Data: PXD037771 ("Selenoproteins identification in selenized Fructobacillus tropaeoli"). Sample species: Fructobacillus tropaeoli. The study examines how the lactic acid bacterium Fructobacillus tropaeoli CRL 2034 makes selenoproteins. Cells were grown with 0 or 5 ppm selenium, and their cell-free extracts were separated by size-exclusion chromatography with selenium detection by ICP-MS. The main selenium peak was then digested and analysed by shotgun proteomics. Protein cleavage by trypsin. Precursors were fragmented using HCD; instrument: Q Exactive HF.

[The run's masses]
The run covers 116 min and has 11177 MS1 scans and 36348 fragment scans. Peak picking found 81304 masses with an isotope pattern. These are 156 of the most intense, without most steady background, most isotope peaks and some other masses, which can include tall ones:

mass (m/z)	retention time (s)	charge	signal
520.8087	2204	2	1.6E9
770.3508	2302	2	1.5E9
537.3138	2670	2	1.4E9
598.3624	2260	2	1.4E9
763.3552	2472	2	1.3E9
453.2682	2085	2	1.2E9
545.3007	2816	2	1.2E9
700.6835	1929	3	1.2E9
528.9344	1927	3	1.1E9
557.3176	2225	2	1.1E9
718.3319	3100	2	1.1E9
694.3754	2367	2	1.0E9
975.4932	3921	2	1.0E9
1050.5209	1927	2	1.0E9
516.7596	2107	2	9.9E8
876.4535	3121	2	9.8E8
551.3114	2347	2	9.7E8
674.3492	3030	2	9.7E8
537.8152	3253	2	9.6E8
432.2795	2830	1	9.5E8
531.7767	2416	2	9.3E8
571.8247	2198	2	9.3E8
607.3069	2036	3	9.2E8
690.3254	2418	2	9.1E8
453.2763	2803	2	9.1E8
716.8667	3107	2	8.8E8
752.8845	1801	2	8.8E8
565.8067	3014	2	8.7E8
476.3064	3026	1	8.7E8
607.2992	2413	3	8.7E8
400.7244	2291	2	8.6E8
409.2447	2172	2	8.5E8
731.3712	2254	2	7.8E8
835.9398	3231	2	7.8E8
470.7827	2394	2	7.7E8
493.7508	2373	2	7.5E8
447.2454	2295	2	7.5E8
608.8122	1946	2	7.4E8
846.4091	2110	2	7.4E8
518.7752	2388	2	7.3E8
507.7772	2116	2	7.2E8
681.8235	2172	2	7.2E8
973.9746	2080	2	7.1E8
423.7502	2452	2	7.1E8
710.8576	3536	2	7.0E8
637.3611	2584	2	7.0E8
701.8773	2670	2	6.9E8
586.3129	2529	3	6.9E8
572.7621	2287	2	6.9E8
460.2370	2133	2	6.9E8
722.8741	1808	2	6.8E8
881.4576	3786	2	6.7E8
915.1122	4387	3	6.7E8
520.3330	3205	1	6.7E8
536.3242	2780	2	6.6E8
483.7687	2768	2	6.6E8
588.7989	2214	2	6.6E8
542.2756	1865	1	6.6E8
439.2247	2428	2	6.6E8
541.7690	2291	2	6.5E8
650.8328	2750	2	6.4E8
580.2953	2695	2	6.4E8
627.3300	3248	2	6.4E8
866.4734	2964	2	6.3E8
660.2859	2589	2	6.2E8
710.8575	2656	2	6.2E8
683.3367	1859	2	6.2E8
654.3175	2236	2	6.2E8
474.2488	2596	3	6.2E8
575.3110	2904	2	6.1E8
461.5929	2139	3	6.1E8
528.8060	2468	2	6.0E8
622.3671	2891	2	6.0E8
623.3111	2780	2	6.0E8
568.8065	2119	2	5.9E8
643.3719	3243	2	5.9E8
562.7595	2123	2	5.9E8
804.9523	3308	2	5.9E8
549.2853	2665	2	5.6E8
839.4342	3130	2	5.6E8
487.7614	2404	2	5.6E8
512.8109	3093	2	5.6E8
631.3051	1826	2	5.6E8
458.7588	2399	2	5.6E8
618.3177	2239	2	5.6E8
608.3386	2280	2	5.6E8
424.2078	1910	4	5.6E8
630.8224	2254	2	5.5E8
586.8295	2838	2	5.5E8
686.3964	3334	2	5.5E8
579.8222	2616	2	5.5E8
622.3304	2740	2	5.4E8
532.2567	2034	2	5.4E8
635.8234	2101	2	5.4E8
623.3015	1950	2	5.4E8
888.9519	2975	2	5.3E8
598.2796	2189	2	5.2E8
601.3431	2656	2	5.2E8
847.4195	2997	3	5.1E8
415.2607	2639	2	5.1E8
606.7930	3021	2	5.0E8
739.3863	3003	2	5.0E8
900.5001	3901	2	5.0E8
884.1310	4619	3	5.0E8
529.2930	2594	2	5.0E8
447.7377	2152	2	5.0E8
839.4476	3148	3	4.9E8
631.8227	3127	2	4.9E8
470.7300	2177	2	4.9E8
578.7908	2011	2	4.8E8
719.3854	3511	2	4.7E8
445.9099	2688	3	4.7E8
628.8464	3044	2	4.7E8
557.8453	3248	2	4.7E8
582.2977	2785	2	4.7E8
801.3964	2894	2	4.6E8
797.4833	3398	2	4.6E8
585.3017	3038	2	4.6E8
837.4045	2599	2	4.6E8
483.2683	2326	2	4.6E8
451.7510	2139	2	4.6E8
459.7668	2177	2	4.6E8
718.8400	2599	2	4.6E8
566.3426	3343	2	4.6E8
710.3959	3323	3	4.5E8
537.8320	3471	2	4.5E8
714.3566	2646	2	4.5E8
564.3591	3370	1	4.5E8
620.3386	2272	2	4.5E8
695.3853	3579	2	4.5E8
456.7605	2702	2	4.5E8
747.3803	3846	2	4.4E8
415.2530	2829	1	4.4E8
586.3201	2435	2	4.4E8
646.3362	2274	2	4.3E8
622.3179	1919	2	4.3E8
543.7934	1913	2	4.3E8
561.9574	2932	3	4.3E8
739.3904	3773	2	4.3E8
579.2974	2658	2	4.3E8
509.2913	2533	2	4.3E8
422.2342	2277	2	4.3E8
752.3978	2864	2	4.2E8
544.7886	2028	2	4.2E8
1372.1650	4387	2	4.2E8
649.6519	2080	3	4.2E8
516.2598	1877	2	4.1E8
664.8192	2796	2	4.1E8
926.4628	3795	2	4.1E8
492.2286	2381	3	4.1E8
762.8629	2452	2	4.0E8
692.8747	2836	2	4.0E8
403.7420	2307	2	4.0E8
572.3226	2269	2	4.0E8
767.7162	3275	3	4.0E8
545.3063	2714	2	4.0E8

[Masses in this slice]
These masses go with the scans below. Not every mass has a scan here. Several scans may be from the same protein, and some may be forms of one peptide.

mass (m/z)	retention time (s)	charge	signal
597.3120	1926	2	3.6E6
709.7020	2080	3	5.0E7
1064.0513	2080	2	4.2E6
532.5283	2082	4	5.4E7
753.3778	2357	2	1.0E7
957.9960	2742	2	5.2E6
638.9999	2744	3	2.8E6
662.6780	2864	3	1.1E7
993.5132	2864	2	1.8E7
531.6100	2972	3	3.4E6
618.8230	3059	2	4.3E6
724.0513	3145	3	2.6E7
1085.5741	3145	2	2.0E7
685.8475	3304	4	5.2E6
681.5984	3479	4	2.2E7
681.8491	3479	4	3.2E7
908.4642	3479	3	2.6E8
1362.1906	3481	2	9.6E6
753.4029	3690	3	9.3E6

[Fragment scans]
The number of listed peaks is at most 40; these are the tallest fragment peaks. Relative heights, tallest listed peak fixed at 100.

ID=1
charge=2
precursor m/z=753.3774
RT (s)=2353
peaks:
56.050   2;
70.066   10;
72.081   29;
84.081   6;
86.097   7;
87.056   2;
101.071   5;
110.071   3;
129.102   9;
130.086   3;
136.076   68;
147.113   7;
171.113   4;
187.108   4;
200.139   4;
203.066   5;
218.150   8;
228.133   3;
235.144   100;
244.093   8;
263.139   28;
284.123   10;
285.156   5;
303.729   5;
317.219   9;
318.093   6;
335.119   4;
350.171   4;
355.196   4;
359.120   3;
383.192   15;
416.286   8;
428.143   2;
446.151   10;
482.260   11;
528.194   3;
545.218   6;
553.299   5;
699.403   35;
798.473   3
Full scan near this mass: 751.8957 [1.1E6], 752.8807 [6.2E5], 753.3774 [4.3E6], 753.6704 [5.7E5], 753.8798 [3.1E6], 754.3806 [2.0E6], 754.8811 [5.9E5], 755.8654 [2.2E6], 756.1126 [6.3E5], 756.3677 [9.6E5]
Candidate: YVSDDQVPADVVAK
Posterior probability: 99%
Fragment annotation:
* 147.113 = y1
* 218.150 = y2
* 317.219 = y3
* 416.286 = y4
* 699.403 = y7
* 798.473 = y8
* 263.139 = b2
* 350.171 = b3
* 129.102 = y1-H2O
* 130.086 = y1-NH3
* 200.139 = y2-H2O
* 235.144 = a2
* 171.113 = int. VA
* 187.108 = int. VS
* 203.066 = int. SD
* 228.133 = int. QV
* 244.093 = int. DQ
* 284.123 = int. PAD
* 318.093 = int. SDD
* 359.120 = int. DDQ
* 383.192 = int. VPAD
* 446.151 = int. SDDQ
* 482.260 = int. PADVV
* 553.299 = int. PADVVA
* 70.066 = imm P
* 72.081 = imm V
* 84.081 = imm K-NH3
* 101.071 = imm Q
* 136.076 = imm Y

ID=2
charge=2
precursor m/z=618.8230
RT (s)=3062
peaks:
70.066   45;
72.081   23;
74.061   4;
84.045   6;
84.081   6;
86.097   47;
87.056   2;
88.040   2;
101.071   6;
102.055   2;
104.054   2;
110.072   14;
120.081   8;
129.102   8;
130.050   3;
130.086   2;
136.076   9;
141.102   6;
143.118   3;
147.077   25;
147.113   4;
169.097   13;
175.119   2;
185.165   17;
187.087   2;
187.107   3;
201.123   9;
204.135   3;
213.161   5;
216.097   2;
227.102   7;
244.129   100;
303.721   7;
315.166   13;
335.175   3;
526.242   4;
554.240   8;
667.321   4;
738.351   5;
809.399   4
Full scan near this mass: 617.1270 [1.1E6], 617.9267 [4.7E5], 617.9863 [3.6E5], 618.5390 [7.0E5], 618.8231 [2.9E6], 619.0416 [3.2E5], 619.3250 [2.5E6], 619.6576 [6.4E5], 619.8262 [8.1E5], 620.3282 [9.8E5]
Candidate: DVAMHIAAIAPQ
Posterior probability: 99%
Fragment annotation:
* 147.077 = y1
* 244.129 = y2
* 315.166 = y3
* 554.240 = b5
* 667.321 = b6
* 809.399 = b8
* 130.050 = y1-NH3
* 227.102 = y2-NH3
* 88.040 = a1
* 187.107 = a2
* 526.242 = a5
* 141.102 = int. AP-CO
* 169.097 = int. AP
* 70.066 = imm P
* 72.081 = imm V
* 84.045 = imm Q-NH3
* 86.097 = imm L/I
* 101.071 = imm Q
* 104.054 = imm M
* 110.072 = imm H

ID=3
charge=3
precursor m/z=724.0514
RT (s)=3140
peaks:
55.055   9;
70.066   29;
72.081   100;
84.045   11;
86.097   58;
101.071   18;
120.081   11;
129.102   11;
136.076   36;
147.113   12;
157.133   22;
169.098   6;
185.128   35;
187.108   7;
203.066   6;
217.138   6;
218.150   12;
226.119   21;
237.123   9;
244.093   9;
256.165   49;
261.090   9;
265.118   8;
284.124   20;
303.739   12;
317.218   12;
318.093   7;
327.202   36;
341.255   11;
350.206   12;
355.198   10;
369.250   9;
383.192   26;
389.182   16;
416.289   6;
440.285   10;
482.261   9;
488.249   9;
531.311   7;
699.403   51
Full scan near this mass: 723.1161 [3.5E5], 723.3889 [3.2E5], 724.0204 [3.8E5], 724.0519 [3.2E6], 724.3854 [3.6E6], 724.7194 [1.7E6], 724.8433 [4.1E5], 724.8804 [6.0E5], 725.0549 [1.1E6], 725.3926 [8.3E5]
Compared with scan 1, the neutral mass is about 664.39 Da heavier. The peaks in common include that scan's y1, y2, y3, y4 and y7.
Candidate: IAAIAPQYVSDDQVPADVVAK
Posterior probability: 99%
Fragment annotation:
* 147.113 = y1
* 218.150 = y2
* 317.218 = y3
* 416.289 = y4
* 531.311 = y5
* 699.403 = y7
* 350.206 = y7^2
* 185.128 = b2
* 256.165 = b3
* 369.250 = b4
* 440.285 = b5
* 129.102 = y1-H2O
* 157.133 = a2
* 341.255 = a4
* 169.098 = int. AP
* 187.108 = int. VS
* 203.066 = int. SD
* 226.119 = int. PQ
* 244.093 = int. DQ
* 284.124 = int. PAD
* 318.093 = int. SDD
* 327.202 = int. AAIA
* 383.192 = int. VPAD
* 389.182 = int. PQY
* 482.261 = int. PADVV
* 488.249 = int. PQYV
* 70.066 = imm P
* 72.081 = imm V
* 84.045 = imm Q-NH3
* 86.097 = imm L/I
* 101.071 = imm Q
* 136.076 = imm Y

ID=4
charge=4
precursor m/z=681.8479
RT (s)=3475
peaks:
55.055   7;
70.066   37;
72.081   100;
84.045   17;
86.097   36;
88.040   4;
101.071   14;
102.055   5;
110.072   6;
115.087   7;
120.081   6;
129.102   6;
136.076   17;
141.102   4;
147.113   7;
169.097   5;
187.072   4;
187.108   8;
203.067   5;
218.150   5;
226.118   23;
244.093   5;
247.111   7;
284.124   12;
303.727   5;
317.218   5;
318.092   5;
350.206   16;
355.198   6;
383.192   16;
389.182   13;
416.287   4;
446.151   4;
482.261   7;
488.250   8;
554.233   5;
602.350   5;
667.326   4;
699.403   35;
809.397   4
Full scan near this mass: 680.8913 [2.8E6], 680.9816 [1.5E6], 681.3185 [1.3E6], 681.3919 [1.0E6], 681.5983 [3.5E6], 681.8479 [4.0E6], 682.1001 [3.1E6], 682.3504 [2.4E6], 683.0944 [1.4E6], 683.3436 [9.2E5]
Candidate: DVAMHIAAIAPQYVSDDQVPADVVAK as its M+1 isotope
Posterior probability: 85%
Alternatives: another sequence or form 15%
Fragment annotation:
* 147.113 = y1
* 218.150 = y2
* 317.218 = y3
* 416.287 = y4
* 602.350 = y6
* 699.403 = y7
* 350.206 = y7^2
* 554.233 = b5
* 667.326 = b6
* 809.397 = b8
* 129.102 = y1-H2O
* 88.040 = a1
* 187.108 = a2
* 141.102 = int. AP-CO
* 169.097 = int. AP
* 187.072 = int. AD
* 203.067 = int. SD
* 226.118 = int. PQ
* 244.093 = int. DQ
* 284.124 = int. PAD
* 318.092 = int. SDD
* 383.192 = int. VPAD
* 389.182 = int. PQY
* 446.151 = int. SDDQ
* 482.261 = int. PADVV
* 488.250 = int. PQYV
* 70.066 = imm P
* 72.081 = imm V
* 84.045 = imm Q-NH3
* 86.097 = imm L/I
* 101.071 = imm Q
* 110.072 = imm H
* 136.076 = imm Y

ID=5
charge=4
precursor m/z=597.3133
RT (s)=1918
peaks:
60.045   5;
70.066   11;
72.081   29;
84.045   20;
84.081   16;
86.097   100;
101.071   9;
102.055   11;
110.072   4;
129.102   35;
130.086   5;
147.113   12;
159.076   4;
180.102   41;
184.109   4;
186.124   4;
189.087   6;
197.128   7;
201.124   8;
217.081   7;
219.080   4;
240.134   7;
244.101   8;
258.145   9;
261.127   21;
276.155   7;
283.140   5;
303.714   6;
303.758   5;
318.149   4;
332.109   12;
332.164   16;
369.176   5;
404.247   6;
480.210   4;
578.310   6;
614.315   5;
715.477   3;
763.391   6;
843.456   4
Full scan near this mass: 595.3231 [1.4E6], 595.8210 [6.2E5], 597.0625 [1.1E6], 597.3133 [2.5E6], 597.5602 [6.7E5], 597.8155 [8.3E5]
Candidate: EKEVQLASEDLNGKPDNIKEK as its M+2 isotope
Posterior probability: 70%
Alternatives: EKEVQLASEDLN[Deamidated]GKPDNIKEK as its M+1 isotope 20%
Fragment annotation for the leading candidate:
* 147.113 = y1
* 276.155 = y2
* 404.247 = y3
* 843.456 = y7
* 258.145 = b2
* 614.315 = b5
* 129.102 = y1-H2O
* 130.086 = y1-NH3
* 240.134 = b2-H2O
* 369.176 = b3-H2O
* 102.055 = a1
* 159.076 = int. AS
* 186.124 = int. GK
* 189.087 = int. SE-CO
* 217.081 = int. SE
* 332.109 = int. SED
* 60.045 = imm S
* 70.066 = imm P
* 72.081 = imm V
* 84.045 = imm E-H2O
* 84.081 = imm K-NH3
* 86.097 = imm L/I
* 101.071 = imm Q

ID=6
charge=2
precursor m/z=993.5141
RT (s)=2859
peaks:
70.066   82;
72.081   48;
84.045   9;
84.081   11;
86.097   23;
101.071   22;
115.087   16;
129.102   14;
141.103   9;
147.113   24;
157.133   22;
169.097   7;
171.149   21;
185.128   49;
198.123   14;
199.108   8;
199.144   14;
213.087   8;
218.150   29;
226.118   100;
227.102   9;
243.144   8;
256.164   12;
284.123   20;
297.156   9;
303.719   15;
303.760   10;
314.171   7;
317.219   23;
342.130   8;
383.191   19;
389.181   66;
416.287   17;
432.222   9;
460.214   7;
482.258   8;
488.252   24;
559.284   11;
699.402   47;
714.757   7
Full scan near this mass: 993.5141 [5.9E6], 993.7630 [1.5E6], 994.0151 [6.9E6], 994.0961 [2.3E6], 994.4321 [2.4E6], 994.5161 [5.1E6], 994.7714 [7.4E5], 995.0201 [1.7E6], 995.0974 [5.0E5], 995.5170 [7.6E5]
Against scan 3, this peptide measures about 184.12 Da lighter. Recurring here: scan 3's y1, y2, y3, y4 and y7. Shifted by that mass: that scan's b4 to 185.128 (b2 here), b5 to 256.164 (b3 here).
Candidate: AIAPQYVSDDQVPADVVAK
Posterior probability: 90%
Fragment annotation:
* 147.113 = y1
* 218.150 = y2
* 317.219 = y3
* 416.287 = y4
* 699.402 = y7
* 185.128 = b2
* 256.164 = b3
* 129.102 = y1-H2O
* 157.133 = a2
* 141.103 = int. AP-CO
* 169.097 = int. AP
* 171.149 = int. VV-CO
* 198.123 = int. PQ-CO
* 199.144 = int. VV
* 226.118 = int. PQ
* 284.123 = int. PAD
* 297.156 = int. APQ
* 314.171 = int. DVV
* 383.191 = int. VPAD
* 389.181 = int. PQY
* 482.258 = int. PADVV
* 488.252 = int. PQYV
* 70.066 = imm P
* 72.081 = imm V
* 84.045 = imm Q-NH3
* 84.081 = imm K-NH3
* 86.097 = imm L/I
* 101.071 = imm Q

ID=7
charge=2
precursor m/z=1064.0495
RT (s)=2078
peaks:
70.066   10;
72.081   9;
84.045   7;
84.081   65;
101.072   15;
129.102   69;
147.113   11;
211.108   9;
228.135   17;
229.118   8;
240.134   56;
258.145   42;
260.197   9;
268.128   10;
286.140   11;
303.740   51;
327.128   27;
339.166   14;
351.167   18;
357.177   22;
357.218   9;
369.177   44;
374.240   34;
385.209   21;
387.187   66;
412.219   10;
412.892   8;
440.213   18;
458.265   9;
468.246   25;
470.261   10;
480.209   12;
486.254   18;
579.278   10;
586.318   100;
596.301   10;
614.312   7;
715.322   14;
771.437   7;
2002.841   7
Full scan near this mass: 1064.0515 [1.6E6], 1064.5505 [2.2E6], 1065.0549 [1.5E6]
Candidate: EKEVQLASEDLNGKPDNIK
Posterior probability: 99%
Fragment annotation:
* 147.113 = y1
* 260.197 = y2
* 374.240 = y3
* 586.318 = y5
* 771.437 = y7
* 258.145 = b2
* 387.187 = b3
* 486.254 = b4
* 614.312 = b5
* 129.102 = y1-H2O
* 357.218 = y3-NH3
* 240.134 = b2-H2O
* 369.177 = b3-H2O
* 468.246 = b4-H2O
* 596.301 = b5-H2O
* 211.108 = int. EV-H2O
* 228.135 = int. VQ
* 229.118 = int. EV
* 327.128 = int. PDN
* 339.166 = int. EVQ-H2O
* 357.177 = int. EVQ
* 440.213 = int. PDNI
* 470.261 = int. EVQL
* 70.066 = imm P
* 72.081 = imm V
* 84.045 = imm E-H2O
* 84.081 = imm K-NH3
* 101.072 = imm Q

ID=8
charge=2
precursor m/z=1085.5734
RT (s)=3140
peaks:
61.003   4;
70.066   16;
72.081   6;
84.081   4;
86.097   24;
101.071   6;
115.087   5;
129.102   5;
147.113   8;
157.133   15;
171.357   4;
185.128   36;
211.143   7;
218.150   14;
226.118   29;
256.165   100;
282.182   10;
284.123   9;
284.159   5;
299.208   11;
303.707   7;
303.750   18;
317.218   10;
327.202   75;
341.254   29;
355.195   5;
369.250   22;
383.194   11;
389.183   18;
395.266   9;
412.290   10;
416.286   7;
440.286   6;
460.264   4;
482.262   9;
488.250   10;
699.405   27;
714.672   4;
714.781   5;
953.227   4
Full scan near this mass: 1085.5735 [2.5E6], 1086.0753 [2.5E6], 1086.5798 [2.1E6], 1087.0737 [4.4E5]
Same neutral mass as scan 3, in a different charge state and at about the same time. Shared peaks include scan 3's b3, b4, b5, y1, y2, y3, y4 and y7.
Candidate: IAAIAPQYVSDDQVPADVVAK
Posterior probability: 90%
Fragment annotation:
* 147.113 = y1
* 218.150 = y2
* 317.218 = y3
* 416.286 = y4
* 699.405 = y7
* 185.128 = b2
* 256.165 = b3
* 369.250 = b4
* 440.286 = b5
* 129.102 = y1-H2O
* 299.208 = y3-H2O
* 157.133 = a2
* 341.254 = a4
* 412.290 = a5
* 226.118 = int. PQ
* 282.182 = int. IAP
* 284.123 = int. PAD
* 327.202 = int. AAIA
* 383.194 = int. VPAD
* 389.183 = int. PQY
* 482.262 = int. PADVV
* 488.250 = int. PQYV
* 70.066 = imm P
* 72.081 = imm V
* 84.081 = imm K-NH3
* 86.097 = imm L/I
* 101.071 = imm Q

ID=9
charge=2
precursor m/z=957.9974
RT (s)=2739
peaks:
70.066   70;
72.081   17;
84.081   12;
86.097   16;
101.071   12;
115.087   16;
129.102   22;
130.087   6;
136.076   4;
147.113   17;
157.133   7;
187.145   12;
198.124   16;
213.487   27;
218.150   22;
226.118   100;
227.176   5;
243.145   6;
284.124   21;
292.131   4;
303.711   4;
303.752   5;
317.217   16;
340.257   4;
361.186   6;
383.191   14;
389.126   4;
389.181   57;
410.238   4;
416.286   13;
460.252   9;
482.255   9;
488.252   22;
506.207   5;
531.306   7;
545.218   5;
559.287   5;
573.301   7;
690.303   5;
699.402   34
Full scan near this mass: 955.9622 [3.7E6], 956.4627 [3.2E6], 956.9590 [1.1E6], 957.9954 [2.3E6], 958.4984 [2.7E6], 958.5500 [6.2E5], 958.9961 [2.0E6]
Against scan 6, this peptide measures about 71.03 Da lighter. The peaks in common include that scan's y1, y2, y3, y4 and y7.
Candidate: IAPQYVSDDQVPADVVAK
Posterior probability: 90%
Fragment annotation:
* 147.113 = y1
* 218.150 = y2
* 317.217 = y3
* 416.286 = y4
* 531.306 = y5
* 699.402 = y7
* 410.238 = b4
* 573.301 = b5
* 129.102 = y1-H2O
* 130.087 = y1-NH3
* 157.133 = a2
* 284.124 = int. PAD
* 383.191 = int. VPAD
* 389.181 = int. PQY
* 488.252 = int. PQYV
* 690.303 = int. PQYVSD
* 70.066 = imm P
* 72.081 = imm V
* 84.081 = imm K-NH3
* 86.097 = imm L/I
* 101.071 = imm Q
* 136.076 = imm Y

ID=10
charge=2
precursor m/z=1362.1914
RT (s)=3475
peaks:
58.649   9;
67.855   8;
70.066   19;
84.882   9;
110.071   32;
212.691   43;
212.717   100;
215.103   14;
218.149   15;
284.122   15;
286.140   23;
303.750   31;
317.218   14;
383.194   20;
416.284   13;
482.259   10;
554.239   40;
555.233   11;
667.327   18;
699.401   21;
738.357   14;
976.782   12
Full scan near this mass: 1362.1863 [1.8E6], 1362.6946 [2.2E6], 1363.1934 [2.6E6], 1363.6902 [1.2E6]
Relative to scan 3, the neutral mass is about 553.24 Da heavier. Recurring here: scan 3's y2, y3, y4 and y7. Moved by the same mass: scan 3's b2 to 738.357 (b7 here).
Candidate: DVAMHIAAIAPQYVSDDQVPADVVAK
Posterior probability: 90%
Fragment annotation:
* 218.149 = y2
* 317.218 = y3
* 416.284 = y4
* 699.401 = y7
* 215.103 = b2
* 286.140 = b3
* 554.239 = b5
* 667.327 = b6
* 738.357 = b7
* 284.122 = int. PAD
* 383.194 = int. VPAD
* 482.259 = int. PADVV
* 70.066 = imm P
* 110.071 = imm H

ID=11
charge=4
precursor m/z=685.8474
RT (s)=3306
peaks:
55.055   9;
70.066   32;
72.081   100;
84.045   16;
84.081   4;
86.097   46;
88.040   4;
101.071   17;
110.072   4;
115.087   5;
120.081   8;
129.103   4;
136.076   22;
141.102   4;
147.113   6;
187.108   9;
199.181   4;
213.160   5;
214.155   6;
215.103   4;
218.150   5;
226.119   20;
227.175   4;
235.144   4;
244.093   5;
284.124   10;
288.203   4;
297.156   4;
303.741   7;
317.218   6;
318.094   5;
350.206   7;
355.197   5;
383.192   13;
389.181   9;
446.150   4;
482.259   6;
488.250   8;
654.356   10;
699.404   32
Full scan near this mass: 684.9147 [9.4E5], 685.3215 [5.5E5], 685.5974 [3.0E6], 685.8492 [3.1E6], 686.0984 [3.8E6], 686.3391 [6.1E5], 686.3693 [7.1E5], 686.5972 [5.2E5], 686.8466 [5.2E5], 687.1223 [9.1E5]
Candidate: DVAM[Oxidation]HIAAIAPQYVSDDQVPADVVAK as its M+1 isotope
Posterior probability: 60%
Alternatives: another sequence or form 40%
Fragment annotation:
* 147.113 = y1
* 218.150 = y2
* 317.218 = y3
* 699.404 = y7
* 350.206 = y7^2
* 215.103 = b2
* 129.103 = y1-H2O
* 88.040 = a1
* 187.108 = a2
* 226.119 = int. PQ
* 244.093 = int. DQ
* 284.124 = int. PAD
* 297.156 = int. APQ
* 318.094 = int. SDD
* 383.192 = int. VPAD
* 389.181 = int. PQY
* 446.150 = int. SDDQ
* 482.259 = int. PADVV
* 488.250 = int. PQYV
* 70.066 = imm P
* 72.081 = imm V
* 84.045 = imm Q-NH3
* 84.081 = imm K-NH3
* 86.097 = imm L/I
* 101.071 = imm Q
* 110.072 = imm H
* 136.076 = imm Y

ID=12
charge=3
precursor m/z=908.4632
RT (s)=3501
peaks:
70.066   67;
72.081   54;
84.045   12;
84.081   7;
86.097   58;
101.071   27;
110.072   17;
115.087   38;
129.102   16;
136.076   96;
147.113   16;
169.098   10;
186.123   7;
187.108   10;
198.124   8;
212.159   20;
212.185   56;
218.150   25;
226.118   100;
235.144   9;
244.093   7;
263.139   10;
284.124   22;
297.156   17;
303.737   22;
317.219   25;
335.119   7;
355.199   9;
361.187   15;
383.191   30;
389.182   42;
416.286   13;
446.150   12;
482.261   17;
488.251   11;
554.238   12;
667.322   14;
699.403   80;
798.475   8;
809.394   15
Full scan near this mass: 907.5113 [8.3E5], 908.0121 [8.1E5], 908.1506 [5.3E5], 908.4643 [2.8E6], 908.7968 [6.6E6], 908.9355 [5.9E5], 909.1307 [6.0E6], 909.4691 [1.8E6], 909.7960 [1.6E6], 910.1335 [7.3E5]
The same neutral mass as scan 10, at another charge and at about the same time. Recurring here: that scan's b5, b6, y2, y3, y4 and y7.
Candidate: DVAMHIAAIAPQYVSDDQVPADVVAK
Posterior probability: 90%
Fragment annotation:
* 147.113 = y1
* 218.150 = y2
* 317.219 = y3
* 416.286 = y4
* 699.403 = y7
* 798.475 = y8
* 554.238 = b5
* 667.322 = b6
* 809.394 = b8
* 129.102 = y1-H2O
* 187.108 = a2
* 169.098 = int. AP
* 198.124 = int. PQ-CO
* 226.118 = int. PQ
* 235.144 = int. YV-CO
* 244.093 = int. DQ
* 263.139 = int. YV
* 284.124 = int. PAD
* 297.156 = int. APQ
* 383.191 = int. VPAD
* 389.182 = int. PQY
* 446.150 = int. SDDQ
* 482.261 = int. PADVV
* 488.251 = int. PQYV
* 70.066 = imm P
* 72.081 = imm V
* 84.045 = imm Q-NH3
* 84.081 = imm K-NH3
* 86.097 = imm L/I
* 101.071 = imm Q
* 110.072 = imm H
* 136.076 = imm Y

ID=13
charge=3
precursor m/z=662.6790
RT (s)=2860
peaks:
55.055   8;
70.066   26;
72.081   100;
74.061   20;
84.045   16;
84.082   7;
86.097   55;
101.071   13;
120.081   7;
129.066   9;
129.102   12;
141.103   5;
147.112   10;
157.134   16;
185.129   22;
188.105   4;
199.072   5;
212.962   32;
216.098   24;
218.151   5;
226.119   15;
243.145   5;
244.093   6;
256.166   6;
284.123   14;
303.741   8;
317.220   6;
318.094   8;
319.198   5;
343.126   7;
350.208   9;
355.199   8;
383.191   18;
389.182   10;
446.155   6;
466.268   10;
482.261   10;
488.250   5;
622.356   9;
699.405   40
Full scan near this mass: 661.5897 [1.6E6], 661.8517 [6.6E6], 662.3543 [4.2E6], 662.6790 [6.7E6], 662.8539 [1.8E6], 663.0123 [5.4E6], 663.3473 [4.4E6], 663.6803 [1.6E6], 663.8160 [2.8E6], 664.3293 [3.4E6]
Same neutral mass as scan 6, in a different charge state and at about the same time. The peaks in common include scan 6's b2, b3, y1, y2, y3 and y7.
Candidate: AIAPQYVSDDQVPADVVAK
Posterior probability: 80%
Alternatives: another sequence or form 20%
Fragment annotation:
* 147.112 = y1
* 74.061 = y1^2
* 218.151 = y2
* 317.220 = y3
* 699.405 = y7
* 350.208 = y7^2
* 185.129 = b2
* 256.166 = b3
* 129.102 = y1-H2O
* 157.134 = a2
* 216.098 = int. DQ-CO
* 226.119 = int. PQ
* 244.093 = int. DQ
* 284.123 = int. PAD
* 318.094 = int. SDD
* 383.191 = int. VPAD
* 389.182 = int. PQY
* 446.155 = int. SDDQ
* 482.261 = int. PADVV
* 488.250 = int. PQYV
* 70.066 = imm P
* 72.081 = imm V
* 84.045 = imm Q-NH3
* 84.082 = imm K-NH3
* 86.097 = imm L/I
* 101.071 = imm Q

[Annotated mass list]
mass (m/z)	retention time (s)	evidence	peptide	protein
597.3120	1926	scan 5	EKEVQLASEDLNGKPDNIKEK as its M+2 isotope (uncertain)	tsf
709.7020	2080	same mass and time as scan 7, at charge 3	EKEVQLASEDLNGKPDNIK	tsf
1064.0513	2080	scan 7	EKEVQLASEDLNGKPDNIK	tsf
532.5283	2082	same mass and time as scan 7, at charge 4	EKEVQLASEDLNGKPDNIK	tsf
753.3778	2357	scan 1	YVSDDQVPADVVAK	tsf
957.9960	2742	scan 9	IAPQYVSDDQVPADVVAK	tsf
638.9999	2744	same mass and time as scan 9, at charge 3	IAPQYVSDDQVPADVVAK	tsf
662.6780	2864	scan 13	AIAPQYVSDDQVPADVVAK (uncertain)	tsf, if the peptide is right
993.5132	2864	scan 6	AIAPQYVSDDQVPADVVAK	tsf
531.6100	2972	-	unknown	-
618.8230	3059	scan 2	DVAMHIAAIAPQ	tsf
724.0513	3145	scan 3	IAAIAPQYVSDDQVPADVVAK	tsf
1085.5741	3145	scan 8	IAAIAPQYVSDDQVPADVVAK	tsf
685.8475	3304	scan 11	DVAM[Oxidation]HIAAIAPQYVSDDQVPADVVAK as its M+1 isotope (uncertain)	tsf, if the peptide is right
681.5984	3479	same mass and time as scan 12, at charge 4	DVAMHIAAIAPQYVSDDQVPADVVAK	tsf
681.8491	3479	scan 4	DVAMHIAAIAPQYVSDDQVPADVVAK as its M+1 isotope	tsf
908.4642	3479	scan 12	DVAMHIAAIAPQYVSDDQVPADVVAK	tsf
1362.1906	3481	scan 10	DVAMHIAAIAPQYVSDDQVPADVVAK	tsf
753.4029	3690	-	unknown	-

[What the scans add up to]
- Scans 1, 2, 3, 4, 5, 6, 7, 8, 9, 10 and 12: 8 peptides of Elongation factor Ts (tsf, A0A3F3GZQ5). These scans cover residues 180-226 of its 294 residues. Scans 11 and 13 may belong here too.